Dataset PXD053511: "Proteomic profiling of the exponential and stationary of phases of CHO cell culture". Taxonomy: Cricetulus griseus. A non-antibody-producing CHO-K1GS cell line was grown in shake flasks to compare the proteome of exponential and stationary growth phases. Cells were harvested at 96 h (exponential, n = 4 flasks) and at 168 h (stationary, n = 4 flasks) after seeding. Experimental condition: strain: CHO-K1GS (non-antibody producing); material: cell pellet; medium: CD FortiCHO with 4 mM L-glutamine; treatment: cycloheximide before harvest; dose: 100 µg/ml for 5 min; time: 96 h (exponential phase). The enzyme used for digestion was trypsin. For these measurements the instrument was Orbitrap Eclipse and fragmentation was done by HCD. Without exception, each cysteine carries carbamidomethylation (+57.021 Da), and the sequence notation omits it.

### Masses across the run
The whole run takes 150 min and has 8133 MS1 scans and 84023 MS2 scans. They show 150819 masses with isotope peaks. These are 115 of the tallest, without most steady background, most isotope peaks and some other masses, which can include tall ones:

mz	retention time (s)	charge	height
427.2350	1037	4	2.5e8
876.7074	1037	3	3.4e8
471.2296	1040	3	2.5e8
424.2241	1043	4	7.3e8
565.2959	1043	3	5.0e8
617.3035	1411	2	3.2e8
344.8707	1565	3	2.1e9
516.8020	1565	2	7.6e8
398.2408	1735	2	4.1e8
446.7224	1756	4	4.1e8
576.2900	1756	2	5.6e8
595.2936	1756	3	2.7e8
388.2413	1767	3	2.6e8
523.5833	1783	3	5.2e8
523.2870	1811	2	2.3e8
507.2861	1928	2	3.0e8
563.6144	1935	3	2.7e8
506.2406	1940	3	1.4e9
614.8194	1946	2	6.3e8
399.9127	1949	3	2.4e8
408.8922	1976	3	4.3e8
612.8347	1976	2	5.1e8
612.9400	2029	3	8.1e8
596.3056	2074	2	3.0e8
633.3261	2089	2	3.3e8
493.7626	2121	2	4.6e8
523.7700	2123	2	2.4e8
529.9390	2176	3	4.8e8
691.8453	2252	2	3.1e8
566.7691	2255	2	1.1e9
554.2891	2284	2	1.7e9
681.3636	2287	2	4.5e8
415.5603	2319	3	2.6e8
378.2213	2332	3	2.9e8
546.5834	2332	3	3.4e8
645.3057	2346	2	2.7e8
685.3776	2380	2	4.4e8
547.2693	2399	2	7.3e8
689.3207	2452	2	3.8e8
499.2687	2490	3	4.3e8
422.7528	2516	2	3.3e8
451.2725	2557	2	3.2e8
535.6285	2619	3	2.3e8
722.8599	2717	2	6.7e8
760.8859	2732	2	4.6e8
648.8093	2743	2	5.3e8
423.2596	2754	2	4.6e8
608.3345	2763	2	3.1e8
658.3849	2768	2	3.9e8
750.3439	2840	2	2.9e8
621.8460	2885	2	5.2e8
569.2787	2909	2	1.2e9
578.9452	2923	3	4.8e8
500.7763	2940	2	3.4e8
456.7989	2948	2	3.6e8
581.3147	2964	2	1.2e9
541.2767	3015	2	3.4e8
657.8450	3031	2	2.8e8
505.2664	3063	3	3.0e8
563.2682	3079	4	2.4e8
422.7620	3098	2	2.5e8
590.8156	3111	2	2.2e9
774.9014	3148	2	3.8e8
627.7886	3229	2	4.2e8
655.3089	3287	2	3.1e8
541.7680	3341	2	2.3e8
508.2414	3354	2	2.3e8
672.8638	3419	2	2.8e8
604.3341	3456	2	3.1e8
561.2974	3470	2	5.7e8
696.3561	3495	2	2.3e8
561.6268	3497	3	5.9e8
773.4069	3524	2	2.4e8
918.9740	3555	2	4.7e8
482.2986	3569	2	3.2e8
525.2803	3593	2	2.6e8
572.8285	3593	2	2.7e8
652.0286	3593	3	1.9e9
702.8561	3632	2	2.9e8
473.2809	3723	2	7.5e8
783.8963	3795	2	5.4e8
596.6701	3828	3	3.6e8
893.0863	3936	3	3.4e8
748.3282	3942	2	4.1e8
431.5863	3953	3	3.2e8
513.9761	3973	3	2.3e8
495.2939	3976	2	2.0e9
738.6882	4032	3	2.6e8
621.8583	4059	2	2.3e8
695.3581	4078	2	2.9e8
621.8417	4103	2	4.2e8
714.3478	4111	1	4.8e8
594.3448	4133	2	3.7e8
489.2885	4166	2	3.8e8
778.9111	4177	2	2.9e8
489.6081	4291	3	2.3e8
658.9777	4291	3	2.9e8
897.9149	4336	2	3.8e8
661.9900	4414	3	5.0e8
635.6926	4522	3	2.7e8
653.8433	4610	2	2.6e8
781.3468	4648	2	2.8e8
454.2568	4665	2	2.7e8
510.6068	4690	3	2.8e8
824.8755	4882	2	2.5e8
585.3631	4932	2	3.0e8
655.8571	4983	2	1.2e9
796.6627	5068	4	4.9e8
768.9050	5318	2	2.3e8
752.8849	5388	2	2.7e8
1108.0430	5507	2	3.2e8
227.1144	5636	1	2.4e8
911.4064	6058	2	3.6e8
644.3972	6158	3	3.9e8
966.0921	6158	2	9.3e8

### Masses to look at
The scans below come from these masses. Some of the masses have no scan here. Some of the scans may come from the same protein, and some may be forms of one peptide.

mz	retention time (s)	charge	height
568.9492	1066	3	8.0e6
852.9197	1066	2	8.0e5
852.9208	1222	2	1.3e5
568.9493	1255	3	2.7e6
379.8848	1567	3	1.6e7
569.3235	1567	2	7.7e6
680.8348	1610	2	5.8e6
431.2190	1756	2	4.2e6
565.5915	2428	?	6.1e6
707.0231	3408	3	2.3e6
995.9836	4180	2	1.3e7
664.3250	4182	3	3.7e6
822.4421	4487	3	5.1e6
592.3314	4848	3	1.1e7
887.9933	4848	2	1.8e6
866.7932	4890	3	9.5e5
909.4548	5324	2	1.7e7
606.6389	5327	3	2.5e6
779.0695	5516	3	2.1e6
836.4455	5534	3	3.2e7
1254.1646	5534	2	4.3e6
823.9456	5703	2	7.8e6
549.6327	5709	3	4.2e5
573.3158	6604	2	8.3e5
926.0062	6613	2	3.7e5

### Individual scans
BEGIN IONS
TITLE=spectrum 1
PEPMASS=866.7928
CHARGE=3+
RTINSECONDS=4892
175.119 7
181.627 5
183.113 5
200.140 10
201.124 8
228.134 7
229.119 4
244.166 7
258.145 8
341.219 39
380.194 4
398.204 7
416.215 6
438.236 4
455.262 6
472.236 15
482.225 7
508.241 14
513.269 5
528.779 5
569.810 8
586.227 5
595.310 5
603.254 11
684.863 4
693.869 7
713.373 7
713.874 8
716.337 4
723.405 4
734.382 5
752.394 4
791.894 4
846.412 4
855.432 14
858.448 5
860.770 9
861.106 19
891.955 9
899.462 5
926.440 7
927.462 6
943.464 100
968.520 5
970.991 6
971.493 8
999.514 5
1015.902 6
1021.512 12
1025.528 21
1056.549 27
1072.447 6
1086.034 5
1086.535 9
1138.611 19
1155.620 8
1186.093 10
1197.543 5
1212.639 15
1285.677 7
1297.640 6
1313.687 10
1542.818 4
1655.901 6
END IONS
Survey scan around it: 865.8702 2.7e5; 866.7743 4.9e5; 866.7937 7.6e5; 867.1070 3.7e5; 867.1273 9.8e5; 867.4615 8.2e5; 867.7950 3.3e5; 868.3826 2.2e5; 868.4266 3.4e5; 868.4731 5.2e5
Leading candidate: GSASLKPPTADLFTGVLPNNYNPPK
Confidence in the match: 99%
Fragment matches:
m/z 183.113: int SL-H2O
m/z 201.124: int SL
m/z 228.134: y4++
m/z 229.119: int DL
m/z 244.166: y2+
m/z 258.145: int TGV
m/z 341.219: y3+
m/z 398.204: b5-H2O+
m/z 416.215: b5+
m/z 438.236: y4-NH3+
m/z 455.262: y4+
m/z 472.236: y8++
m/z 482.225: int PPTAD
m/z 513.269: b11++
m/z 528.779: y9++
m/z 569.810: b12++
m/z 595.310: int PPTADL
m/z 603.254: int PNNYN
m/z 684.863: b14-H2O++
m/z 693.869: b14++
m/z 713.373: b15-H2O++
m/z 713.874: b15-H2O++ isotope
m/z 846.412: y7+
m/z 926.440: y8-NH3+
m/z 943.464: y8+
m/z 970.991: y18-NH3++
m/z 971.493: y18-NH3++ isotope
m/z 1025.528: b11+
m/z 1056.549: y9+
m/z 1138.611: b12+
m/z 1155.620: y10+
m/z 1212.639: y11+
m/z 1285.677: b13+
m/z 1313.687: y12+
m/z 1542.818: b16+
m/z 1655.901: b17+

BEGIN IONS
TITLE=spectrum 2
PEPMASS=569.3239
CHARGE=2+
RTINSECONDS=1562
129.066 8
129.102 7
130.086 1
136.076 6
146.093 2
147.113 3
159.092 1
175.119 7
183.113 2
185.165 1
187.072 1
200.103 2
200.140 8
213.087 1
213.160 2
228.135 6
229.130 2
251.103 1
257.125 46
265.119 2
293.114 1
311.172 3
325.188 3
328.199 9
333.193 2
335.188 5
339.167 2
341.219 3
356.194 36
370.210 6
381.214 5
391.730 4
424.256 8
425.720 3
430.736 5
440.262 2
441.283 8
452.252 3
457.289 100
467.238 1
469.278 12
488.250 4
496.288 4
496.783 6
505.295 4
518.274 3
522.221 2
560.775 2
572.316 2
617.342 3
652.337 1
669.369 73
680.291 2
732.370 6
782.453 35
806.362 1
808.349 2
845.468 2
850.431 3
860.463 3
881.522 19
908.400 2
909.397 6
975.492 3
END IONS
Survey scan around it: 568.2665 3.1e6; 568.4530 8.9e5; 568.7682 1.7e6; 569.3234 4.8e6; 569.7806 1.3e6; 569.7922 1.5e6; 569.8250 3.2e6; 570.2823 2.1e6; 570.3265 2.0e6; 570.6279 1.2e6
Leading candidate: GAQVLPDPGKR
Confidence in the match: 99%
Fragment matches:
m/z 129.066: b2+
m/z 175.119: y1+
m/z 185.165: int VL-CO
m/z 200.103: int AQ
m/z 200.140: int QV-CO
m/z 213.087: int PD
m/z 213.160: int VL
m/z 228.135: int QV
m/z 229.130: a3+
m/z 257.125: b3+
m/z 328.199: a4+
m/z 335.188: y6++
m/z 339.167: b4-NH3+
m/z 341.219: int QVL
m/z 356.194: b4+
m/z 391.730: y7++
m/z 440.262: y4-NH3+
m/z 441.283: a5+
m/z 452.252: b5-NH3+
m/z 457.289: y4+
m/z 469.278: b5+
m/z 496.288: y9-H2O++
m/z 496.783: y9-NH3++
m/z 505.295: y9++
m/z 572.316: y5+
m/z 652.337: y6-NH3+
m/z 669.369: y6+
m/z 782.453: y7+
m/z 881.522: y8+

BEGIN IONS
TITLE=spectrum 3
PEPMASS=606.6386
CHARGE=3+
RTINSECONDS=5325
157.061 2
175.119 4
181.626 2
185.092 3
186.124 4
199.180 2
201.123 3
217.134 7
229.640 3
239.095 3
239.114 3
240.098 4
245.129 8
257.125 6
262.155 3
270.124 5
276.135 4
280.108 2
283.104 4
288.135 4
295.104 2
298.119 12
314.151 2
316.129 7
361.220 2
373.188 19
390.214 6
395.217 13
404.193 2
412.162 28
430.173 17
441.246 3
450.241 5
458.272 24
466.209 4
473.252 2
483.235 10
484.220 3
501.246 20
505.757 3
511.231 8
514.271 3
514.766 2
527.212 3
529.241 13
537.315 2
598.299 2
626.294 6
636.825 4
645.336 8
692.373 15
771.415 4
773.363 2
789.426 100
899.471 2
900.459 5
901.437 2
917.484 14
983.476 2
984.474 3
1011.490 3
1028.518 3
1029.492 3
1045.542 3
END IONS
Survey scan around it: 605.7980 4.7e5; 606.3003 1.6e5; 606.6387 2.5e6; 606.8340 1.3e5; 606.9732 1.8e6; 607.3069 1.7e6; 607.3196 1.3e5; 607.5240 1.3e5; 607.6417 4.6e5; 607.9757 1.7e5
Leading candidate: EWNVPFQQPSFPSVR
Confidence in the match: 99%
Fragment matches:
m/z 175.119: y1+
m/z 185.092: int PS
m/z 217.134: int PF-CO
m/z 229.640: y4++
m/z 245.129: int PF
m/z 257.125: int QQ
m/z 276.135: int FQ
m/z 288.135: a2+
m/z 298.119: b2-H2O+
m/z 316.129: b2+
m/z 361.220: y3+
m/z 373.188: int PFQ
m/z 395.217: y7++
m/z 404.193: int FQQ
m/z 412.162: b3-H2O+
m/z 430.173: b3+
m/z 441.246: y4-NH3+
m/z 450.241: y8-H2O++
m/z 458.272: y4+
m/z 501.246: a4+
m/z 511.231: b4-H2O+
m/z 514.271: y9-H2O++
m/z 514.766: y9-NH3++
m/z 529.241: b4+
m/z 598.299: a5+
m/z 626.294: b5+
m/z 636.825: y11-NH3++
m/z 645.336: y11++
m/z 692.373: y6+
m/z 771.415: y7-H2O+
m/z 773.363: b6+
m/z 789.426: y7+
m/z 899.471: y8-H2O+
m/z 900.459: y8-NH3+
m/z 917.484: y8+
m/z 1028.518: y9-NH3+
m/z 1045.542: y9+

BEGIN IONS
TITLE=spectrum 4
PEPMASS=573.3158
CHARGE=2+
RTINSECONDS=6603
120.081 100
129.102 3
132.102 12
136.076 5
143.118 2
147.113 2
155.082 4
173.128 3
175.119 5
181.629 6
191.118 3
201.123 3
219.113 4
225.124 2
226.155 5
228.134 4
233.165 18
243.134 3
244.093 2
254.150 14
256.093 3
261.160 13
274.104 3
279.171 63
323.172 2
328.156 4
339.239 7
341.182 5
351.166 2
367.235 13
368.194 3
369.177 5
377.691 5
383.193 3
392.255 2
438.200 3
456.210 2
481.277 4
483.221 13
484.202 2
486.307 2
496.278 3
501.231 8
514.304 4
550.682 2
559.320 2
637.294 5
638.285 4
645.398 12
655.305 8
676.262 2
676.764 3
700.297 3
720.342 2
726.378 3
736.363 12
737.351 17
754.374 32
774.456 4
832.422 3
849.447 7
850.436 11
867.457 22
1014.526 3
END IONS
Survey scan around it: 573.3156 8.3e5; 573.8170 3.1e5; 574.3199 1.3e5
Leading candidate: EGSLNPGVIFL
Confidence in the match: 99%
Fragment matches:
m/z 120.081: Imm-F
m/z 132.102: y1+
m/z 155.082: int PG
m/z 173.128: int SL-CO
m/z 201.123: int SL
m/z 228.134: int LN
m/z 254.150: int PGV
m/z 256.093: b3-H2O+
m/z 261.160: y2-H2O+
m/z 274.104: b3+
m/z 279.171: y2+
m/z 367.235: int PGVI
m/z 368.194: int NPGV
m/z 369.177: b4-H2O+
m/z 392.255: y3+
m/z 483.221: b5-H2O+
m/z 484.202: b5-NH3+
m/z 501.231: b5+
m/z 514.304: int PGVIF
m/z 637.294: b7-H2O+
m/z 638.285: b7-NH3+
m/z 645.398: y6+
m/z 655.305: b7+
m/z 726.378: a8+
m/z 736.363: b8-H2O+
m/z 737.351: b8-NH3+
m/z 754.374: b8+
m/z 849.447: b9-H2O+
m/z 850.436: b9-NH3+
m/z 867.457: b9+
m/z 1014.526: b10+

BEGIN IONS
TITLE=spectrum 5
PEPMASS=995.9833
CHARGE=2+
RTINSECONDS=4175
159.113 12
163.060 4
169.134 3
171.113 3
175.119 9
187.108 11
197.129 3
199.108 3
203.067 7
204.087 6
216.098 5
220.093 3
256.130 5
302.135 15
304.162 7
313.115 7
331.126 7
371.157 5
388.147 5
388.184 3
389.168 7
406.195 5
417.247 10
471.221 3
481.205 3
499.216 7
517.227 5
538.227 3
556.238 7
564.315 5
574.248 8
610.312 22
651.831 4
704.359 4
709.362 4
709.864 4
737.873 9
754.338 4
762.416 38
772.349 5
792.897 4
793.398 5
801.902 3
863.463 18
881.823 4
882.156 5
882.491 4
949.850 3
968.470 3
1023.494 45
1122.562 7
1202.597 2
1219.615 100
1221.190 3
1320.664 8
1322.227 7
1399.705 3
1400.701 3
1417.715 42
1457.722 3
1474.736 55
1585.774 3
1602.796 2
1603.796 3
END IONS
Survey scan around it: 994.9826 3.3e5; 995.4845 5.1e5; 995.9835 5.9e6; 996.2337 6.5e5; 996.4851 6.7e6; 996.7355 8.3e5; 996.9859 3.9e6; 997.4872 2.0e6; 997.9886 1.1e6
Leading candidate: SVDSQGPTPVCTPTFLER
Confidence in the match: 99%
Fragment matches:
m/z 159.113: a2+
m/z 169.134: int PV-CO
m/z 171.113: int PT-CO
m/z 175.119: y1+
m/z 187.108: b2+
m/z 197.129: int PV
m/z 199.108: int PT
m/z 203.067: int DS
m/z 216.098: int SQ
m/z 256.130: int GPT
m/z 302.135: b3+
m/z 304.162: y2+
m/z 313.115: int DSQ-H2O
m/z 331.126: int DSQ
m/z 371.157: b4-H2O+
m/z 388.147: int DSQG
m/z 389.168: b4+
m/z 417.247: y3+
m/z 499.216: b5-H2O+
m/z 517.227: b5+
m/z 556.238: b6-H2O+
m/z 564.315: y4+
m/z 574.248: b6+
m/z 610.312: y10++
m/z 651.831: y11-H2O++
m/z 709.362: y12++
m/z 709.864: y12++ isotope
m/z 737.873: y13++
m/z 754.338: b8-H2O+
m/z 762.416: y6+
m/z 772.349: b8+
m/z 792.897: y14-H2O++
m/z 793.398: y14-H2O++ isotope
m/z 801.902: y14++
m/z 863.463: y7+
m/z 968.470: b10+
m/z 1023.494: y8+
m/z 1122.562: y9+
m/z 1202.597: y10-NH3+
m/z 1219.615: y10+
m/z 1320.664: y11+
m/z 1399.705: y12-H2O+
m/z 1400.701: y12-NH3+
m/z 1417.715: y12+
m/z 1457.722: y13-NH3+
m/z 1474.736: y13+
m/z 1585.774: y14-NH3+
m/z 1602.796: y14+
m/z 1603.796: y14+ isotope

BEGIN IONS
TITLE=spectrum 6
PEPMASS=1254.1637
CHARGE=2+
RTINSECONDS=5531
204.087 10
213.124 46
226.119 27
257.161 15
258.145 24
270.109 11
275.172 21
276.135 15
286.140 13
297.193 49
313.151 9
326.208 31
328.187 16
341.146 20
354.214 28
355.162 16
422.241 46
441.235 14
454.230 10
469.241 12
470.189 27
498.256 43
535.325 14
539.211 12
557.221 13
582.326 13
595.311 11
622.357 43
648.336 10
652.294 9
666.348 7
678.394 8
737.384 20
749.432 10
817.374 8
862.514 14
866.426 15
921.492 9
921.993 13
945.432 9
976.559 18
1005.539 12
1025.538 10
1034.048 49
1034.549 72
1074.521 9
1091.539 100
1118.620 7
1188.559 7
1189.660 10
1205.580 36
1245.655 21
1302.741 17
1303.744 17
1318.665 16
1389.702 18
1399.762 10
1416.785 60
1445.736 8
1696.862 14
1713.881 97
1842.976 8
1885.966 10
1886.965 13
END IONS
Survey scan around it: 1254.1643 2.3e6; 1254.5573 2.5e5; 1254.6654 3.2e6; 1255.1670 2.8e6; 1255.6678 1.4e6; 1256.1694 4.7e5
Leading candidate: (+42.01)-AVLDGPAKPNLALNPQEDSLFQK
Confidence in the match: 99%
Fragment matches:
m/z 213.124: b2+
m/z 226.119: int PQ
m/z 257.161: y2-H2O+
m/z 258.145: y2-NH3+
m/z 270.109: int DGP
m/z 275.172: y2+
m/z 276.135: int FQ
m/z 286.140: int LDG
m/z 297.193: int PAK
m/z 326.208: b3+
m/z 328.187: int VLD
m/z 341.146: int DGPA
m/z 354.214: int GPAK
m/z 355.162: int PQE
m/z 422.241: y3+
m/z 441.235: b4+
m/z 470.189: int PQED
m/z 498.256: b5+
m/z 535.325: y4+
m/z 557.221: int PQEDS
m/z 595.311: b6+
m/z 622.357: y5+
m/z 648.336: b7-H2O+
m/z 666.348: b7+
m/z 737.384: y6+
m/z 866.426: y7+
m/z 921.492: y16++
m/z 921.993: y16++ isotope
m/z 1005.539: b10+
m/z 1025.538: y19-NH3++
m/z 1034.048: y19++
m/z 1034.549: b20-H2O++
m/z 1074.521: y9-NH3+
m/z 1091.539: y9+
m/z 1118.620: b11+
m/z 1188.559: y10-NH3+
m/z 1189.660: b12+
m/z 1205.580: y10+
m/z 1245.655: p-NH3++
m/z 1302.741: b13+
m/z 1303.744: b13+ isotope
m/z 1318.665: y11+
m/z 1389.702: y12+
m/z 1399.762: b14-NH3+
m/z 1416.785: b14+
m/z 1696.862: y15-NH3+
m/z 1713.881: y15+
m/z 1885.966: b18+
m/z 1886.965: b18+ isotope

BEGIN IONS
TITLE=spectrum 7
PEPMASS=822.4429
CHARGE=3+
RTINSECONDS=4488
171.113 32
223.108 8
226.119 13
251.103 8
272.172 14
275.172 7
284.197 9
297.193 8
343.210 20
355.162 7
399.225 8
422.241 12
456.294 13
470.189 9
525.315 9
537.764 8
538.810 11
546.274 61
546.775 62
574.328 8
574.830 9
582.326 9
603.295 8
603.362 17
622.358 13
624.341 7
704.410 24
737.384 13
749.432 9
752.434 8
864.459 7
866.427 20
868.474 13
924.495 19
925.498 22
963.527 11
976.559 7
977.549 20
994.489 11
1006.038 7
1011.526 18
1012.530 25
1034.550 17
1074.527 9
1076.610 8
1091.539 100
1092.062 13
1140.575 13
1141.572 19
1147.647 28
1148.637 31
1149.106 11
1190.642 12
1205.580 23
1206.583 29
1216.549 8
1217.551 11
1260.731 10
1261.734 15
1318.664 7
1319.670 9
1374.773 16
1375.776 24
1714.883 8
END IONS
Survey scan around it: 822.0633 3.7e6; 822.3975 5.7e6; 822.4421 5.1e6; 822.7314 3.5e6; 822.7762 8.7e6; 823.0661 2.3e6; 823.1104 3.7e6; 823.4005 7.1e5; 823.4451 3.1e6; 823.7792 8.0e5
Compared with scan 6, this peptide measures about 42.01 Da lighter. The peaks in common include that scan's y2+, y3+, y5+, y6+, y7+, y9+, y10+ and y11+. Shifted by that mass: scan 6's b2+ to 171.113, b3+ to 284.197, b4+ to 399.225, b7+ to 624.341, b10+ to 963.527.
Leading candidate: AVLDGPAKPNLALNPQEDSLFQK
Confidence in the match: 99%
Fragment matches:
m/z 171.113: b2+
m/z 226.119: int PQ
m/z 275.172: y2+
m/z 284.197: b3+
m/z 297.193: int PAK
m/z 355.162: int PQE
m/z 399.225: b4+
m/z 422.241: y3+
m/z 470.189: int PQED
m/z 537.764: y9-NH3++
m/z 538.810: b11++
m/z 546.274: y9++
m/z 546.775: y9++ isotope
m/z 574.328: b12++
m/z 574.830: b12++ isotope
m/z 603.295: y10++
m/z 622.358: y5+
m/z 624.341: b7+
m/z 737.384: y6+
m/z 752.434: b8+
m/z 866.427: y7+
m/z 963.527: b10+
m/z 994.489: y8+
m/z 1076.610: b11+
m/z 1091.539: y9+
m/z 1147.647: b12+
m/z 1205.580: y10+
m/z 1206.583: y10+ isotope
m/z 1260.731: b13+
m/z 1261.734: b13+ isotope
m/z 1318.664: y11+
m/z 1319.670: y11+ isotope
m/z 1374.773: b14+
m/z 1375.776: b14+ isotope
Probably mixed in: YSETLKPDNFEESGYTFIAPR/3 at m/z 822.06, with b2+ 251.103, y2+ 272.172, y3+ 343.210, y4+ 456.294, y5+ 603.362, y6+ 704.410, y8+ 924.495, y9+ 1011.526, y10+ 1140.575

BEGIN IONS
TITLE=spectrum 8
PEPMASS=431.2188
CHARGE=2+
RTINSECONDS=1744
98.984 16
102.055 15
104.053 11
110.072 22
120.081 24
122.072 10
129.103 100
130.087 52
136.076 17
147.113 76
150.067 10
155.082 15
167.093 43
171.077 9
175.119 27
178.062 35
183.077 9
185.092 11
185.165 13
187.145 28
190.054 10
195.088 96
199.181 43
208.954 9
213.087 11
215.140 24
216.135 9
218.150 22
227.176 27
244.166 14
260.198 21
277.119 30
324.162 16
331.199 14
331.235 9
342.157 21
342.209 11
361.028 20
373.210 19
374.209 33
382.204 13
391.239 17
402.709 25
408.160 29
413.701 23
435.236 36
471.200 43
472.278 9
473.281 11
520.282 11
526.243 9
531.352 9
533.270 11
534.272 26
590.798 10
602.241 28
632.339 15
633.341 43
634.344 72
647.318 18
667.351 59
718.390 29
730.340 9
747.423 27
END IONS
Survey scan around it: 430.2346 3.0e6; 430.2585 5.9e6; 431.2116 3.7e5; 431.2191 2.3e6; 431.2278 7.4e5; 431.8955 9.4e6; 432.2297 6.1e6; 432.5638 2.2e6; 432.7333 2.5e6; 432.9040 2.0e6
Leading candidate: GHFEMLK
Confidence in the match: 99%
Fragment matches:
m/z 102.055: Imm-E
m/z 104.053: Imm-M
m/z 110.072: Imm-H
m/z 120.081: Imm-F
m/z 129.103: y1-H2O+
m/z 130.087: y1-NH3+
m/z 147.113: y1+
m/z 167.093: a2+
m/z 195.088: b2+
m/z 260.198: y2+
m/z 342.157: b3+
m/z 374.209: y3-NH3+
m/z 391.239: y3+
m/z 402.709: y6++
m/z 408.160: int FEM
m/z 471.200: b4+
m/z 520.282: y4+
m/z 602.241: b5+
m/z 667.351: y5+

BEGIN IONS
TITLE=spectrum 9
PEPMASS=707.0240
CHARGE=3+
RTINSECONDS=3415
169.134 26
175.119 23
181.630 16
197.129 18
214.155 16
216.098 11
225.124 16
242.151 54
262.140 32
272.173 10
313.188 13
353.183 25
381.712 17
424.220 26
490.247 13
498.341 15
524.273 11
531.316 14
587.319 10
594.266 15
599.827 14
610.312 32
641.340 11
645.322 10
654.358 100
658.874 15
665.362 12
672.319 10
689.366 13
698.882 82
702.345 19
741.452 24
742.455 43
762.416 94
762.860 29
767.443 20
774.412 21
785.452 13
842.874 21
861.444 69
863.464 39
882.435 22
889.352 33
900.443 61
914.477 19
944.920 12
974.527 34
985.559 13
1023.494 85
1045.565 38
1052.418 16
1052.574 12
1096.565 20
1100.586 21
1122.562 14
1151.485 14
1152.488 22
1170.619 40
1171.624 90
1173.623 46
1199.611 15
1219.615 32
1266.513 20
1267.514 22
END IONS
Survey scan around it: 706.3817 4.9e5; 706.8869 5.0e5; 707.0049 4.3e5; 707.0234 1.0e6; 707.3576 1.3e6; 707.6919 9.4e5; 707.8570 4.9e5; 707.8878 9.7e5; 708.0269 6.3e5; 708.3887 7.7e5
Against scan 5, the neutral mass is about 128.10 Da heavier. Recurring here: that scan's y1+, y6+, y7+, y8+, y9+, y10+ and y10++. Moved by the same mass: that scan's b5+ to 645.322 (b6+ here), b6+ to 702.345 (b7+ here), b8+ to 900.443 (b9+ here), b10+ to 1096.565 (b11+ here).
Leading candidate: KSVDSQGPTPVCTPTFLER
Confidence in the match: 99%
Fragment matches:
m/z 175.119: y1+
m/z 353.183: int GPTP
m/z 381.712: y6++
m/z 490.247: b10-H2O++
m/z 610.312: y10++
m/z 645.322: b6+
m/z 665.362: y5+
m/z 702.345: b7+
m/z 762.416: y6+
m/z 863.464: y7+
m/z 882.435: b9-H2O+
m/z 900.443: b9+
m/z 1023.494: y8+
m/z 1096.565: b11+
m/z 1122.562: y9+
m/z 1219.615: y10+
Probably mixed in: QLQALSSELAQAR/2 at m/z 707.89, with b2+ 242.151, y7+ 774.412, y8+ 861.444, y9+ 974.527, y10+ 1045.565, y11+ 1173.623

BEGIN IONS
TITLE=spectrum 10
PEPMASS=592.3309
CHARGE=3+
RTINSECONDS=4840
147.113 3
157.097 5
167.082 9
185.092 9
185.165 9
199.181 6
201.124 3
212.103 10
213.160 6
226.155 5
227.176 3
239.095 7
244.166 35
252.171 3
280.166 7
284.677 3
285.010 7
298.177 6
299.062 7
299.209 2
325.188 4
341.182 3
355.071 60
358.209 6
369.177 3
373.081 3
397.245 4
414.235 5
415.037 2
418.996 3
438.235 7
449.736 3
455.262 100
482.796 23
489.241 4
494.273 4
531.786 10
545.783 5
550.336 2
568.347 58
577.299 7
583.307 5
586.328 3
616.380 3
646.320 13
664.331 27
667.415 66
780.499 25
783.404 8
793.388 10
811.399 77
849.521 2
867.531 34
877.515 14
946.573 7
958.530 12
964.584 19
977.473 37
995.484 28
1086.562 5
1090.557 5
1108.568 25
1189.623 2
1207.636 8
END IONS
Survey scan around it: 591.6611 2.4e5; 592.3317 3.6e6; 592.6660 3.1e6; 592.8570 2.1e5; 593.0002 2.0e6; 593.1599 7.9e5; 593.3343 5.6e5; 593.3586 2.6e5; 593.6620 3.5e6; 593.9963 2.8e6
Leading candidate: KGIDYSFPSLVLPNPK
Confidence in the match: 99%
Fragment matches:
m/z 147.113: y1+
m/z 157.097: int PS-CO
m/z 167.082: int PS-H2O
m/z 185.092: int PS
m/z 185.165: int LV-CO
m/z 201.124: int SL
m/z 212.103: int PN
m/z 213.160: int LV
m/z 226.155: y2-H2O+
m/z 244.166: y2+
m/z 280.166: int PSL-H2O
m/z 284.677: y5++
m/z 298.177: int PSL
m/z 299.209: b3+
m/z 325.188: int LPN
m/z 341.182: y3-NH3+
m/z 358.209: y3+
m/z 397.245: int PSLV
m/z 414.235: b4+
m/z 438.235: y4-NH3+
m/z 455.262: y4+
m/z 482.796: y9++
m/z 489.241: b9-H2O++
m/z 545.783: b10-H2O++
m/z 568.347: y5+
m/z 577.299: b5+
m/z 586.328: p-H2O+++
m/z 646.320: b6-H2O+
m/z 664.331: b6+
m/z 667.415: y6+
m/z 780.499: y7+
m/z 783.404: a7+
m/z 793.388: b7-H2O+
m/z 811.399: b7+
m/z 849.521: y8-H2O+
m/z 867.531: y8+
m/z 946.573: y9-H2O+
m/z 964.584: y9+
m/z 977.473: b9-H2O+
m/z 995.484: b9+
m/z 1090.557: b10-H2O+
m/z 1108.568: b10+
m/z 1189.623: b11-H2O+
m/z 1207.636: b11+

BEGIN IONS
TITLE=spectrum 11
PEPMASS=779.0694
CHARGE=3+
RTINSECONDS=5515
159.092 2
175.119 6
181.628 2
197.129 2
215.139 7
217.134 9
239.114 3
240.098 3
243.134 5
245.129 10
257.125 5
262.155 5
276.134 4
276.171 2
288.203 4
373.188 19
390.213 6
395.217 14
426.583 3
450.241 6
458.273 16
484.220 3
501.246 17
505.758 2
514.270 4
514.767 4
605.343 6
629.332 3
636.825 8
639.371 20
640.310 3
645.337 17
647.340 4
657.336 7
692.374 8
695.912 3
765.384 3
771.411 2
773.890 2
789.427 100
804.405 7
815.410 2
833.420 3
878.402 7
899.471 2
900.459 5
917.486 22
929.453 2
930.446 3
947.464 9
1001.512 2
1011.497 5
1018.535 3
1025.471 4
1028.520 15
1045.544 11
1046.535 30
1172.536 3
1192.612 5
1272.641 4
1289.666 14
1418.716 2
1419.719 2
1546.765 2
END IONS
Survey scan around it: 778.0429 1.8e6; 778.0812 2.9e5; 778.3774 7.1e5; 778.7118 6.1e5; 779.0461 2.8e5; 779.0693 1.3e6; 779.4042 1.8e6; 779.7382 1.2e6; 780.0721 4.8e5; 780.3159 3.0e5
Compared with scan 3, the neutral mass is about 517.29 Da heavier. Recurring here: scan 3's y1+, y4+, y6+, y7+, y7++, y8+, y9+ and y11++. Moved by the same mass: that scan's b2+ to 833.420 (b6+ here), b3+ to 947.464 (b7+ here), b4+ to 1046.535 (b8+ here).
Leading candidate: ELFKEWNVPFQQPSFPSVR
Confidence in the match: 99%
Fragment matches:
m/z 159.092: Imm-W
m/z 175.119: y1+
m/z 197.129: int VP
m/z 215.139: a2+
m/z 217.134: int PF-CO
m/z 243.134: b2+
m/z 245.129: int PF
m/z 257.125: int QQ
m/z 276.134: int FQ
m/z 276.171: int FK
m/z 373.188: int PFQ
m/z 395.217: y7++
m/z 450.241: y8-H2O++
m/z 458.273: y4+
m/z 501.246: int PFQQ
m/z 514.270: y9-H2O++
m/z 514.767: b8-H2O++
m/z 605.343: y5+
m/z 629.332: b5-H2O+
m/z 636.825: b10-H2O++
m/z 645.337: y11++
m/z 647.340: b5+
m/z 692.374: y6+
m/z 771.411: y7-H2O+
m/z 773.890: b12++
m/z 789.427: y7+
m/z 815.410: b6-H2O+
m/z 833.420: b6+
m/z 899.471: y8-H2O+
m/z 900.459: y8-NH3+
m/z 917.486: y8+
m/z 929.453: b7-H2O+
m/z 947.464: b7+
m/z 1018.535: a8+
m/z 1028.520: b8-H2O+
m/z 1045.544: y9+
m/z 1046.535: b8+
m/z 1192.612: y10+
m/z 1272.641: b10-H2O+
m/z 1289.666: y11+
m/z 1418.716: b11+
m/z 1419.719: b11+ isotope
m/z 1546.765: b12+

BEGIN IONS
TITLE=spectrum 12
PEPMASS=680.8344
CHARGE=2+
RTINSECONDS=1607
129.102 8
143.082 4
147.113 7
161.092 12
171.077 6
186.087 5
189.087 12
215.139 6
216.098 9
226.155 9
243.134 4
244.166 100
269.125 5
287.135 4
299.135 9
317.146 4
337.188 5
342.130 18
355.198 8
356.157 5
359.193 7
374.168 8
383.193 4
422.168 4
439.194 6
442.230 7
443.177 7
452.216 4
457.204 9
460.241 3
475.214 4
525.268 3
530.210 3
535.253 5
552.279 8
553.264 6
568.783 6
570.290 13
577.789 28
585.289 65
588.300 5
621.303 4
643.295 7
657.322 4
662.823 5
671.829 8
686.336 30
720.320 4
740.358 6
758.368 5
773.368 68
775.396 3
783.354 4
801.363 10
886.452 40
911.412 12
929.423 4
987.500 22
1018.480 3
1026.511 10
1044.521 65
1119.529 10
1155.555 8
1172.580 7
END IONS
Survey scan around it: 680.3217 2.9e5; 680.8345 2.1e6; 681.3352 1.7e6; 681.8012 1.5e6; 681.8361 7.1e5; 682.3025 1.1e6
Leading candidate: TSQGTLSTPEDPK
Confidence in the match: 99%
Fragment matches:
m/z 129.102: y1-H2O+
m/z 147.113: y1+
m/z 161.092: a2+
m/z 171.077: b2-H2O+
m/z 186.087: int QG
m/z 189.087: b2+
m/z 215.139: int TL
m/z 216.098: int SQ
m/z 226.155: y2-H2O+
m/z 244.166: y2+
m/z 269.125: int QGT-H2O
m/z 287.135: int QGT
m/z 299.135: b3-H2O+
m/z 317.146: b3+
m/z 342.130: int PED
m/z 356.157: b4-H2O+
m/z 359.193: y3+
m/z 374.168: b4+
m/z 443.177: int TPED
m/z 457.204: b5-H2O+
m/z 475.214: b5+
m/z 570.290: b6-H2O+
m/z 577.789: y11-H2O++
m/z 585.289: y5+
m/z 588.300: b6+
m/z 621.303: y12-H2O++
m/z 657.322: b7-H2O+
m/z 671.829: p-H2O++
m/z 686.336: y6+
m/z 758.368: b8-H2O+
m/z 773.368: y7+
m/z 886.452: y8+
m/z 987.500: y9+
m/z 1026.511: y10-H2O+
m/z 1044.521: y10+
m/z 1155.555: y11-NH3+
m/z 1172.580: y11+

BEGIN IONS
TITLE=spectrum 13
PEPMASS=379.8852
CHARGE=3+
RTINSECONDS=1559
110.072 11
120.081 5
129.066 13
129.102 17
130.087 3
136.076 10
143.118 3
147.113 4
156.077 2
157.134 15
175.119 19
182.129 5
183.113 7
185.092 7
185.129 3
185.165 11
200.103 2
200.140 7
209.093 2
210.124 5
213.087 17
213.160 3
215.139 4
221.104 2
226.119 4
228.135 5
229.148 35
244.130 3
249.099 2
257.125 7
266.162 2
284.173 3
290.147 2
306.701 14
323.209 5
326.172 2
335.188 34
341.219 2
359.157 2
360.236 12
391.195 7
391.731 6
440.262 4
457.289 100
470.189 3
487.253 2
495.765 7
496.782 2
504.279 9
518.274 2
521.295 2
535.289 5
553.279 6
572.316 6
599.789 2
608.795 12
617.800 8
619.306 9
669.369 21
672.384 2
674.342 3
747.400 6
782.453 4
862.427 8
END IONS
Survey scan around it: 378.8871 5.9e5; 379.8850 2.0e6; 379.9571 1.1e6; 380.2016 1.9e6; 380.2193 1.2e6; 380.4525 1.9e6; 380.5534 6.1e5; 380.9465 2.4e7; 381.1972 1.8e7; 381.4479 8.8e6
Same neutral mass as scan 2, in a different charge state and at about the same time. The peaks in common include scan 2's b3+, y1+, y4+, y5+, y6+, y6++, y7+ and y7++.
Leading candidate: GAQVLPDPGKR
Confidence in the match: 99%
Fragment matches:
m/z 129.066: b2+
m/z 175.119: y1+
m/z 185.092: int PD-CO
m/z 185.165: int VL-CO
m/z 200.103: int AQ
m/z 200.140: int QV-CO
m/z 213.087: int PD
m/z 213.160: int VL
m/z 228.135: int QV
m/z 229.148: y4++
m/z 257.125: b3+
m/z 326.172: int LPD
m/z 335.188: y6++
m/z 341.219: int QVL
m/z 360.236: y3+
m/z 391.731: y7++
m/z 440.262: y4-NH3+
m/z 457.289: y4+
m/z 496.782: y9-NH3++
m/z 572.316: y5+
m/z 669.369: y6+
m/z 782.453: y7+
Probably mixed in: VALEDKDKDLTDR/4 at m/z 380.20, with y2+ 290.147, y3+ 391.195, y4+ 504.279, y5+ 619.306, y6+ 747.400, y7+ 862.427

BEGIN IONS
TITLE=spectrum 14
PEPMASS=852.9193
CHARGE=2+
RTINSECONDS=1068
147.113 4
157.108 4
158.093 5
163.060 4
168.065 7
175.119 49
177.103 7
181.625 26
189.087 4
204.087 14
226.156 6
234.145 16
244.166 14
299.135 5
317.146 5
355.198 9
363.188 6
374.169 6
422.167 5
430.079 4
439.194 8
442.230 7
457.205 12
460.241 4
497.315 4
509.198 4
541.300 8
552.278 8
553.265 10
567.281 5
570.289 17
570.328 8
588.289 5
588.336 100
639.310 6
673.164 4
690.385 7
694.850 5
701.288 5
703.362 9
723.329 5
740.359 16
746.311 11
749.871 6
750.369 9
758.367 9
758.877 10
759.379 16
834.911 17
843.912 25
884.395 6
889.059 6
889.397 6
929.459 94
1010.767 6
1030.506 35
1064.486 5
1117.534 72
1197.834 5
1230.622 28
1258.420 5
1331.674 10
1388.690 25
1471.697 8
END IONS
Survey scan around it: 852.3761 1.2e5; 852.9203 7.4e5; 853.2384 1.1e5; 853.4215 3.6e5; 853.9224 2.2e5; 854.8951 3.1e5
Compared with scan 12, this peptide measures about 344.17 Da heavier. The peaks in common include that scan's b2+, b3+, b4+ and y1+. Moved by the same mass: scan 12's y2+ to 588.336 (y5+ here), y3+ to 703.362 (y6+ here), y5+ to 929.459 (y8+ here), y6+ to 1030.506 (y9+ here), y7+ to 1117.534 (y10+ here).
Leading candidate: TSQGTLSTPEDPKESK
Confidence in the match: 99%
Fragment matches:
m/z 147.113: y1+
m/z 189.087: b2+
m/z 226.156: int PK
m/z 234.145: y2+
m/z 299.135: b3-H2O+
m/z 317.146: b3+
m/z 355.198: int PKE
m/z 363.188: y3+
m/z 374.169: b4+
m/z 442.230: int PKES
m/z 457.205: b5-H2O+
m/z 567.281: int PEDPK
m/z 570.289: b6-H2O+
m/z 570.328: y5-H2O+
m/z 588.336: y5+
m/z 694.850: y13++
m/z 703.362: y6+
m/z 749.871: y14-H2O++
m/z 750.369: y14-NH3++
m/z 758.367: b8-H2O+
m/z 758.877: y14++
m/z 759.379: y14++ isotope
m/z 843.912: p-H2O++
m/z 929.459: y8+
m/z 1030.506: y9+
m/z 1117.534: y10+
m/z 1230.622: y11+
m/z 1331.674: y12+
m/z 1388.690: y13+
m/z 1471.697: b14+

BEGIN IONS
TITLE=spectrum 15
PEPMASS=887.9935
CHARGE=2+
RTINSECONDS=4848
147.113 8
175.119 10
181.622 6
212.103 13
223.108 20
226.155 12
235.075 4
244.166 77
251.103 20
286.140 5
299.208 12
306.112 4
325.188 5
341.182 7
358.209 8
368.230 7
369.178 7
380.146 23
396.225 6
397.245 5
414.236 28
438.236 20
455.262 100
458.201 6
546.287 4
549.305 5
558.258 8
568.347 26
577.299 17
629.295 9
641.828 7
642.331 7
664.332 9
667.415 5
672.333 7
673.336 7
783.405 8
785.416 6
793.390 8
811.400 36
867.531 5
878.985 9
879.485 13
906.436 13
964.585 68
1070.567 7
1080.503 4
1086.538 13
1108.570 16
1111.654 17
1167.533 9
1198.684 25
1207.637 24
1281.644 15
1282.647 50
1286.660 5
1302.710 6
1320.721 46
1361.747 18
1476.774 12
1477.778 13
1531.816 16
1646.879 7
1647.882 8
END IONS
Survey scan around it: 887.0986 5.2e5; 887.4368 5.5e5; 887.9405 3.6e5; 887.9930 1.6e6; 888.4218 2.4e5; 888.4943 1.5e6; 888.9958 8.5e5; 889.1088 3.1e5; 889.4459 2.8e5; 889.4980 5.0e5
The same neutral mass as scan 10, in a different charge state and at about the same time. Shared peaks include that scan's y1+, y2+, y3+, y4+, y5+, y6+, y8+ and y9+.
Leading candidate: KGIDYSFPSLVLPNPK
Confidence in the match: 99%
Fragment matches:
m/z 147.113: y1+
m/z 212.103: int PN
m/z 223.108: int YS-CO
m/z 226.155: y2-H2O+
m/z 244.166: y2+
m/z 251.103: int YS
m/z 286.140: int GID
m/z 299.208: b3+
m/z 325.188: int LPN
m/z 341.182: y3-NH3+
m/z 358.209: y3+
m/z 396.225: b4-H2O+
m/z 397.245: int PSLV
m/z 414.236: b4+
m/z 438.236: y4-NH3+
m/z 455.262: y4+
m/z 549.305: a5+
m/z 568.347: y5+
m/z 577.299: b5+
m/z 664.332: b6+
m/z 667.415: y6+
m/z 783.405: a7+
m/z 793.390: b7-H2O+
m/z 811.400: b7+
m/z 867.531: y8+
m/z 878.985: p-H2O++
m/z 879.485: p-NH3++
m/z 964.585: y9+
m/z 1108.570: b10+
m/z 1111.654: y10+
m/z 1198.684: y11+
m/z 1207.637: b11+
m/z 1302.710: b12-H2O+
m/z 1320.721: b12+
m/z 1361.747: y12+
m/z 1476.774: y13+
m/z 1477.778: y13+ isotope
m/z 1531.816: b14+
m/z 1646.879: y15+
m/z 1647.882: y15+ isotope

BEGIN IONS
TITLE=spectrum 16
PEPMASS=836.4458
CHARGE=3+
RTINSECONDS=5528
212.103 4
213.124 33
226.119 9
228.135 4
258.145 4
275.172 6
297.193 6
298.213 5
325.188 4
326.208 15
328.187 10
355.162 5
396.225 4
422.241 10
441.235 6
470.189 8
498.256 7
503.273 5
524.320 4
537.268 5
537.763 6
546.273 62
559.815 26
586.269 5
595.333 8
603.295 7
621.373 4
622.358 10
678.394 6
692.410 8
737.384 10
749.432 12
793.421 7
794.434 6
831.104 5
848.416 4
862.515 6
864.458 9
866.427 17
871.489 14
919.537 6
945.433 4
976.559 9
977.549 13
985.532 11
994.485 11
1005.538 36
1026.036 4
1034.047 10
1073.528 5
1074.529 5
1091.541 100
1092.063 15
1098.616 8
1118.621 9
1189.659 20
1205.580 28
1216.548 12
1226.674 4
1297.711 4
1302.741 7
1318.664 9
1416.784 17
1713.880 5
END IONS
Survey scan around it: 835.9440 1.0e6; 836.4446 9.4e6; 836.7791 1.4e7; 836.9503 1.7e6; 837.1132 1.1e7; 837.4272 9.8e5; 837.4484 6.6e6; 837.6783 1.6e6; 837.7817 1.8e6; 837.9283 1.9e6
Same neutral mass as scan 6, in a different charge state and at about the same time. Recurring here: scan 6's y5+, y6+, y7+, y9+, y10+, y11+, y15+ and y19++.
Leading candidate: (+42.01)-AVLDGPAKPNLALNPQEDSLFQK
Confidence in the match: 99%
Fragment matches:
m/z 212.103: int PN
m/z 213.124: b2+
m/z 226.119: int PQ
m/z 228.135: int NL
m/z 258.145: y2-NH3+
m/z 275.172: y2+
m/z 297.193: int PAK
m/z 298.213: a3+
m/z 325.188: int PNL
m/z 326.208: b3+
m/z 328.187: int VLD
m/z 355.162: int PQE
m/z 396.225: int PNLA
m/z 422.241: y3+
m/z 441.235: b4+
m/z 470.189: int PQED
m/z 498.256: b5+
m/z 503.273: b10++
m/z 537.268: y9-H2O++
m/z 537.763: y9-NH3++
m/z 546.273: y9++
m/z 559.815: b11++
m/z 595.333: b12++
m/z 603.295: y10++
m/z 621.373: int PAKPNL
m/z 622.358: y5+
m/z 737.384: y6+
m/z 794.434: b8+
m/z 848.416: y7-H2O+
m/z 866.427: y7+
m/z 977.549: a10+
m/z 994.485: y8+
m/z 1005.538: b10+
m/z 1034.047: y19++
m/z 1073.528: y9-H2O+
m/z 1074.529: y9-H2O+ isotope
m/z 1091.541: y9+
m/z 1118.621: b11+
m/z 1189.659: b12+
m/z 1205.580: y10+
m/z 1302.741: b13+
m/z 1318.664: y11+
m/z 1416.784: b14+
m/z 1713.880: y15+

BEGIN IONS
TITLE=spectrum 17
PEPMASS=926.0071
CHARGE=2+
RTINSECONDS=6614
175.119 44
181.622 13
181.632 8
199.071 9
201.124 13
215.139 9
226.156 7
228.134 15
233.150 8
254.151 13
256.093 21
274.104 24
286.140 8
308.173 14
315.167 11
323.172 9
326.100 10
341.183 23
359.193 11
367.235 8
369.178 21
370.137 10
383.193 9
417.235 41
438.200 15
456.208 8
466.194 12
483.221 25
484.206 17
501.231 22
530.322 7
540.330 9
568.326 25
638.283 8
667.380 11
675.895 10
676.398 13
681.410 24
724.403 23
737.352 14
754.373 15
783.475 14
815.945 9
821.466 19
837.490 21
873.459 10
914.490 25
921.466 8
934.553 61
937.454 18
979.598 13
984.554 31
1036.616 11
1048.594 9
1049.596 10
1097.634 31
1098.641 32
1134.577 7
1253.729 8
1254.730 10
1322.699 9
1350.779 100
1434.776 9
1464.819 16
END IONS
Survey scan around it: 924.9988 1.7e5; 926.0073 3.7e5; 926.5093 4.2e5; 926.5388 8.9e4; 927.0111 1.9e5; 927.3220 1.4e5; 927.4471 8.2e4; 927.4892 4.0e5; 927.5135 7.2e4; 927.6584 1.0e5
Relative to scan 4, this peptide measures about 705.38 Da heavier. Shared peaks include scan 4's b3+, b5+ and b8+. Moved by the same mass: scan 4's y1+ to 837.490 (y8+ here), y2+ to 984.554 (y9+ here), y3+ to 1097.634 (y10+ here), y6+ to 1350.779 (y13+ here).
Leading candidate: EGSLNPGVIFLGHLPSTL
Confidence in the match: 99%
Fragment matches:
m/z 201.124: int SL
m/z 215.139: y2-H2O+
m/z 228.134: int LN
m/z 233.150: y2+
m/z 254.151: int PGV
m/z 256.093: b3-H2O+
m/z 274.104: b3+
m/z 286.140: int PST
m/z 308.173: int LGH
m/z 315.167: int SLN
m/z 367.235: int PGVI
m/z 369.178: b4-H2O+
m/z 417.235: y4+
m/z 483.221: b5-H2O+
m/z 484.206: b5-NH3+
m/z 501.231: b5+
m/z 530.322: y5+
m/z 638.283: b7-NH3+
m/z 667.380: y6+
m/z 675.895: y13++
m/z 676.398: y13++ isotope
m/z 724.403: y7+
m/z 737.352: b8-NH3+
m/z 754.373: b8+
m/z 837.490: y8+
m/z 984.554: y9+
m/z 1097.634: y10+
m/z 1098.641: y10+ isotope
m/z 1253.729: y12+
m/z 1254.730: y12+ isotope
m/z 1350.779: y13+
m/z 1434.776: b14+
m/z 1464.819: y14+

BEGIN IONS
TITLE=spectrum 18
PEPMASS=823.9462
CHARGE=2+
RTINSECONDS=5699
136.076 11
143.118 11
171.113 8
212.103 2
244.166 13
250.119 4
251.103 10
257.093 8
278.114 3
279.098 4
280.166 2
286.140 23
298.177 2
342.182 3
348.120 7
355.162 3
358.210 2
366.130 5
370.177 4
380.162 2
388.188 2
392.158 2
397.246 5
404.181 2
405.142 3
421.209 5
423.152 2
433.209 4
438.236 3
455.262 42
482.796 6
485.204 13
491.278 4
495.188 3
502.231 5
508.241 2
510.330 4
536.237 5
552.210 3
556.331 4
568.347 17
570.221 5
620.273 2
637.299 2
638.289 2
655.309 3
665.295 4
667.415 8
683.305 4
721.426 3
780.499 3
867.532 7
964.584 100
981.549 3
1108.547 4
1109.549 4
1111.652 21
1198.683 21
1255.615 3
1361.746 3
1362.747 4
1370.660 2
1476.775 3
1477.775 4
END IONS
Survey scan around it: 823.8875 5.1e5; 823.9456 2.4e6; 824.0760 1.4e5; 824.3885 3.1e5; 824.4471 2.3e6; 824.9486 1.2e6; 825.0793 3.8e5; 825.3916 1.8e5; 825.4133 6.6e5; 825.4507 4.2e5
Compared with scan 10, this peptide measures about 128.09 Da lighter. Recurring here: scan 10's y3+, y4+, y5+, y6+, y7+, y8+, y9+ and y9++. Shifted by that mass: that scan's b3+ to 171.113 (b2+ here), b4+ to 286.140 (b3+ here), b6+ to 536.237 (b5+ here), b7+ to 683.305 (b6+ here).
Leading candidate: GIDYSFPSLVLPNPK
Confidence in the match: 99%
Fragment matches:
m/z 136.076: Imm-Y
m/z 143.118: a2+
m/z 171.113: b2+
m/z 212.103: int PN
m/z 244.166: y2+
m/z 251.103: int YS
m/z 279.098: int DY
m/z 280.166: int PSL-H2O
m/z 286.140: b3+
m/z 298.177: int PSL
m/z 348.120: int DYS-H2O
m/z 358.210: y3+
m/z 366.130: int DYS
m/z 397.246: int PSLV
m/z 438.236: y4-NH3+
m/z 455.262: y4+
m/z 482.796: y9++
m/z 508.241: a5+
m/z 510.330: int PSLVL
m/z 536.237: b5+
m/z 556.331: y10++
m/z 568.347: y5+
m/z 655.309: a6+
m/z 665.295: b6-H2O+
m/z 667.415: y6+
m/z 683.305: b6+
m/z 780.499: y7+
m/z 867.532: y8+
m/z 964.584: y9+
m/z 1111.652: y10+
m/z 1198.683: y11+
m/z 1361.746: y12+
m/z 1362.747: y12+ isotope
m/z 1476.775: y13+
m/z 1477.775: y13+ isotope

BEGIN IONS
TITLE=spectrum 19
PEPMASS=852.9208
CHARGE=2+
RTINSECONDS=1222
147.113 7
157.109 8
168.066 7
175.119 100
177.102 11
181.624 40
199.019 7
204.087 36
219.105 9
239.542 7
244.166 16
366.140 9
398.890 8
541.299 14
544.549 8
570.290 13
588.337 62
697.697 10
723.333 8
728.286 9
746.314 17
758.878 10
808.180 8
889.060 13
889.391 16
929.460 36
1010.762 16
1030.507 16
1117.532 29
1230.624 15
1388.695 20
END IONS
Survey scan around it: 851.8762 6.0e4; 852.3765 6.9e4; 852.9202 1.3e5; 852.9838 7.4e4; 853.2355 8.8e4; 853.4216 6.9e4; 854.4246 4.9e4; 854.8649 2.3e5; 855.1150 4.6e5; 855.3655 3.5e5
Same precursor as scan 14, but 3 min later. The peaks in common include scan 14's y1+, y5+, y8+, y9+, y10+, y11+, y13+ and y14++.
Leading candidate: TSQGTLSTPEDPKESK
Confidence in the match: 99%
Fragment matches:
m/z 147.113: y1+
m/z 570.290: b6-H2O+
m/z 588.337: y5+
m/z 758.878: y14++
m/z 929.460: y8+
m/z 1030.507: y9+
m/z 1117.532: y10+
m/z 1230.624: y11+
m/z 1388.695: y13+

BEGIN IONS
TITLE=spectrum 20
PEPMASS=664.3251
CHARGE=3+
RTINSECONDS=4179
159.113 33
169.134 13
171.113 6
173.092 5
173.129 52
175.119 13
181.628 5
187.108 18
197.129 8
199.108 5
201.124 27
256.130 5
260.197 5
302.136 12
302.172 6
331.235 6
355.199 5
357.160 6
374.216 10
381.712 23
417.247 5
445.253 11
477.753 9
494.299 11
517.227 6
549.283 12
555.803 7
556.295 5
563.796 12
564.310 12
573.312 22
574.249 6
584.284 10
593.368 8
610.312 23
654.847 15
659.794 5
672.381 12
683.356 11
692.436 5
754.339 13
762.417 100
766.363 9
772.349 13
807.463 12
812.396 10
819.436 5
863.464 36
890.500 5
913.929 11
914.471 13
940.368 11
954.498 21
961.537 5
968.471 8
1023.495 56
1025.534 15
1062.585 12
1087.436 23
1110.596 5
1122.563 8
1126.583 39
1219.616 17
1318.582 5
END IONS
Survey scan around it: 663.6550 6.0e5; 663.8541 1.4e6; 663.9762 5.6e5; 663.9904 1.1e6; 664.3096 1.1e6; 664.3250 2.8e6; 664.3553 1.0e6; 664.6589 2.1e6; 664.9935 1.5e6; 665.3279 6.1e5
The same neutral mass as scan 5, at another charge and at about the same time. Recurring here: that scan's y3+, y4+, y6+, y7+, y8+, y9+, y10+ and y10++.
Leading candidate: SVDSQGPTPVCTPTFLER
Confidence in the match: 99%
Fragment matches:
m/z 159.113: a2+
m/z 169.134: int PV-CO
m/z 171.113: int PT-CO
m/z 175.119: y1+
m/z 187.108: b2+
m/z 197.129: int PV
m/z 199.108: int PT
m/z 256.130: int GPT
m/z 302.136: b3+
m/z 357.160: int PVC
m/z 381.712: y6++
m/z 417.247: y3+
m/z 517.227: b5+
m/z 564.310: y4+
m/z 574.249: b6+
m/z 610.312: y10++
m/z 754.339: b8-H2O+
m/z 762.417: y6+
m/z 772.349: b8+
m/z 863.464: y7+
m/z 968.471: b10+
m/z 1023.495: y8+
m/z 1122.563: y9+
m/z 1219.616: y10+
Probably mixed in: TVTAM(+15.99)DVVYALK/2 at m/z 663.85, with b2+ 201.124, y2+ 260.197, b3+ 302.172, y3+ 331.235, y4+ 494.299, y5+ 593.368, y6+ 692.436, y7+ 807.463, y8+ 954.498, y9+ 1025.534, y10+ 1126.583

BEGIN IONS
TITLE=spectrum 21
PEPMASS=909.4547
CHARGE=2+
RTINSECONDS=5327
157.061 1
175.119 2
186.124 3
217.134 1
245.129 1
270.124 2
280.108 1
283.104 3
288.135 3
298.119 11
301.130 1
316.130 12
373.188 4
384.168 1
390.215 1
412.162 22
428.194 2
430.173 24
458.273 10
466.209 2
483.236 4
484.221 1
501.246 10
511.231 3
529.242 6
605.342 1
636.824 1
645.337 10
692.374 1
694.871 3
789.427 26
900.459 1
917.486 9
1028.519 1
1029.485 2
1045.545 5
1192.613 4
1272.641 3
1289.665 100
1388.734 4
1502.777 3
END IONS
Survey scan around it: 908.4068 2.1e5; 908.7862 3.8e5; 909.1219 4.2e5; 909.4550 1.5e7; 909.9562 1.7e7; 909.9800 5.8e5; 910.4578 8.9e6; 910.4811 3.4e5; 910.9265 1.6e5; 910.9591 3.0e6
The same neutral mass as scan 3, in a different charge state and at about the same time. The peaks in common include that scan's b4+, y1+, y4+, y6+, y7+, y8+, y9+ and y11++.
Leading candidate: EWNVPFQQPSFPSVR
Confidence in the match: 99%
Fragment matches:
m/z 175.119: y1+
m/z 217.134: int PF-CO
m/z 245.129: int PF
m/z 288.135: a2+
m/z 298.119: b2-H2O+
m/z 301.130: int WN
m/z 316.130: b2+
m/z 373.188: int PFQ
m/z 412.162: b3-H2O+
m/z 430.173: b3+
m/z 458.273: y4+
m/z 501.246: a4+
m/z 511.231: b4-H2O+
m/z 529.242: b4+
m/z 605.342: y5+
m/z 636.824: y11-NH3++
m/z 645.337: y11++
m/z 692.374: y6+
m/z 694.871: y12++
m/z 789.427: y7+
m/z 917.486: y8+
m/z 1028.519: y9-NH3+
m/z 1029.485: b8+
m/z 1045.545: y9+
m/z 1192.613: y10+
m/z 1272.641: y11-NH3+
m/z 1289.665: y11+
m/z 1388.734: y12+
m/z 1502.777: y13+

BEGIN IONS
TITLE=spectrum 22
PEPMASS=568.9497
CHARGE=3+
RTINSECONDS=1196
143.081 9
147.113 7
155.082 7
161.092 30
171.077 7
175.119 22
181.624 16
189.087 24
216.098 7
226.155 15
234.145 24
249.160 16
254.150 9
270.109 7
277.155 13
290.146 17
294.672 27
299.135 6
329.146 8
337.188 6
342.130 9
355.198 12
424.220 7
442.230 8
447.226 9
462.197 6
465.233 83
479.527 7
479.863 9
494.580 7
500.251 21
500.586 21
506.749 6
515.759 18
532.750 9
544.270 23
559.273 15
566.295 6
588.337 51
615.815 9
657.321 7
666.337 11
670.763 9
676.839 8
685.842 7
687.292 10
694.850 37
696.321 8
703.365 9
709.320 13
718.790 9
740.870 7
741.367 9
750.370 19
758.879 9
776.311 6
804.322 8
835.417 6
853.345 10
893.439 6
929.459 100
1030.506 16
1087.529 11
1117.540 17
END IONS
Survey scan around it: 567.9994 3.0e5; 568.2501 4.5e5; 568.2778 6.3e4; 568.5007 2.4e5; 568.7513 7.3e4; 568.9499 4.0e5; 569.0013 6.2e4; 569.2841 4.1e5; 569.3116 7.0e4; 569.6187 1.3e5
The same neutral mass as scan 19, at another charge and at about the same time. Recurring here: that scan's y1+, y5+, y8+, y9+, y10+ and y14++.
Leading candidate: TSQGTLSTPEDPKESK
Confidence in the match: 99%
Fragment matches:
m/z 147.113: y1+
m/z 161.092: a2+
m/z 171.077: b2-H2O+
m/z 189.087: b2+
m/z 216.098: int SQ
m/z 226.155: int PK
m/z 234.145: y2+
m/z 294.672: y5++
m/z 299.135: b3-H2O+
m/z 337.188: int PKE-H2O
m/z 342.130: int PED
m/z 355.198: int PKE
m/z 442.230: int PKES
m/z 465.233: y8++
m/z 506.749: y9-H2O++
m/z 515.759: y9++
m/z 559.273: y10++
m/z 588.337: y5+
m/z 615.815: y11++
m/z 657.321: b7-H2O+
m/z 666.337: y12++
m/z 685.842: y13-H2O++
m/z 694.850: y13++
m/z 696.321: int PEDPKE
m/z 703.365: y6+
m/z 750.370: y14-NH3++
m/z 758.879: y14++
m/z 929.459: y8+
m/z 1030.506: y9+
m/z 1117.540: y10+

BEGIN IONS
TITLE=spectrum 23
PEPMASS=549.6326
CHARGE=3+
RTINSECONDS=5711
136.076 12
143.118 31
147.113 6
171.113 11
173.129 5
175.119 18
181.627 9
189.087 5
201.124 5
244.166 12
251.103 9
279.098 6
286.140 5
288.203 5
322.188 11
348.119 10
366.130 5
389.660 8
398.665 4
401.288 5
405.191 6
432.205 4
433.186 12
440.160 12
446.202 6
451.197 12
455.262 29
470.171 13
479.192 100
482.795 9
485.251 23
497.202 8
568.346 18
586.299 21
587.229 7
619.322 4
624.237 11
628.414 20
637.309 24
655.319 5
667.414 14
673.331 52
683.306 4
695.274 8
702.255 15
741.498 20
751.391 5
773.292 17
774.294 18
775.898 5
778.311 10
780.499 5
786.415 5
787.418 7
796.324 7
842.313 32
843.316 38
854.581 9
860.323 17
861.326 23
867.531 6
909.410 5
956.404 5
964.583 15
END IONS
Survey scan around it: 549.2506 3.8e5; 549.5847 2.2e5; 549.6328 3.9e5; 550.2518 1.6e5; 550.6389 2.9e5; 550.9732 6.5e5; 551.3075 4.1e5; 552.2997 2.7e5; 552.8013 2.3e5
Same neutral mass as scan 18, in a different charge state and at about the same time. The peaks in common include scan 18's y2+, y4+, y5+, y6+, y7+, y8+, y9+ and y9++.
Leading candidate: GIDYSFPSLVLPNPK
Confidence in the match: 99%
Fragment matches:
m/z 136.076: Imm-Y
m/z 143.118: a2+
m/z 147.113: y1+
m/z 171.113: b2+
m/z 244.166: y2+
m/z 286.140: b3+
m/z 348.119: int DYS-H2O
m/z 366.130: int DYS
m/z 455.262: y4+
m/z 482.795: y9++
m/z 568.346: y5+
m/z 667.414: y6+
m/z 683.306: b6+
m/z 780.499: y7+
m/z 867.531: y8+
m/z 964.583: y9+

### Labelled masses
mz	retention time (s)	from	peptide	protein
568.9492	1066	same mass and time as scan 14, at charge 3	TSQGTLSTPEDPKESK	Nifk
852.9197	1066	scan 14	TSQGTLSTPEDPKESK	Nifk
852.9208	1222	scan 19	TSQGTLSTPEDPKESK	Nifk
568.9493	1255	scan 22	TSQGTLSTPEDPKESK	Nifk
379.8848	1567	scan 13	GAQVLPDPGKR	Nifk
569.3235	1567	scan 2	GAQVLPDPGKR	Nifk
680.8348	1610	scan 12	TSQGTLSTPEDPK	Nifk
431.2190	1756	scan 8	GHFEMLK	Nifk
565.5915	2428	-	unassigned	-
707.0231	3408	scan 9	KSVDSQGPTPVCTPTFLER	Nifk
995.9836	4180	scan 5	SVDSQGPTPVCTPTFLER	Nifk
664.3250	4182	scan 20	SVDSQGPTPVCTPTFLER	Nifk
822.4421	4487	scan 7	AVLDGPAKPNLALNPQEDSLFQK	Nifk
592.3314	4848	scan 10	KGIDYSFPSLVLPNPK	Nifk
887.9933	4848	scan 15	KGIDYSFPSLVLPNPK	Nifk
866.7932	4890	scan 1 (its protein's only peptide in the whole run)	GSASLKPPTADLFTGVLPNNYNPPK	Alpha-mannosidase (A0A061IEI3) (rests on one peptide)
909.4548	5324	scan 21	EWNVPFQQPSFPSVR	Nifk
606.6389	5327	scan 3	EWNVPFQQPSFPSVR	Nifk
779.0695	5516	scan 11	ELFKEWNVPFQQPSFPSVR	Nifk
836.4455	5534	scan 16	(+42.01)-AVLDGPAKPNLALNPQEDSLFQK	Nifk
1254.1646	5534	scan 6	(+42.01)-AVLDGPAKPNLALNPQEDSLFQK	Nifk
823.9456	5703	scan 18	GIDYSFPSLVLPNPK	Nifk
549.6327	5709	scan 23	GIDYSFPSLVLPNPK	Nifk
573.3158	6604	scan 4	EGSLNPGVIFL	Nifk
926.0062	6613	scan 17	EGSLNPGVIFLGHLPSTL	Nifk

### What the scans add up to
- Scans 2, 3, 4, 5, 6, 7, 8, 9, 10, 11, 12, 13, 14, 15, 16, 17, 18, 19, 20, 21, 22 and 23: 13 peptides of MKI67 FHA domain-interacting nucleolar phosphoprotein (Nifk, G3H134). These scans cover residues 2-24, 39-56, 129-147, 154-160, 179-194, 197-223 and 253-271 of its 321 residues.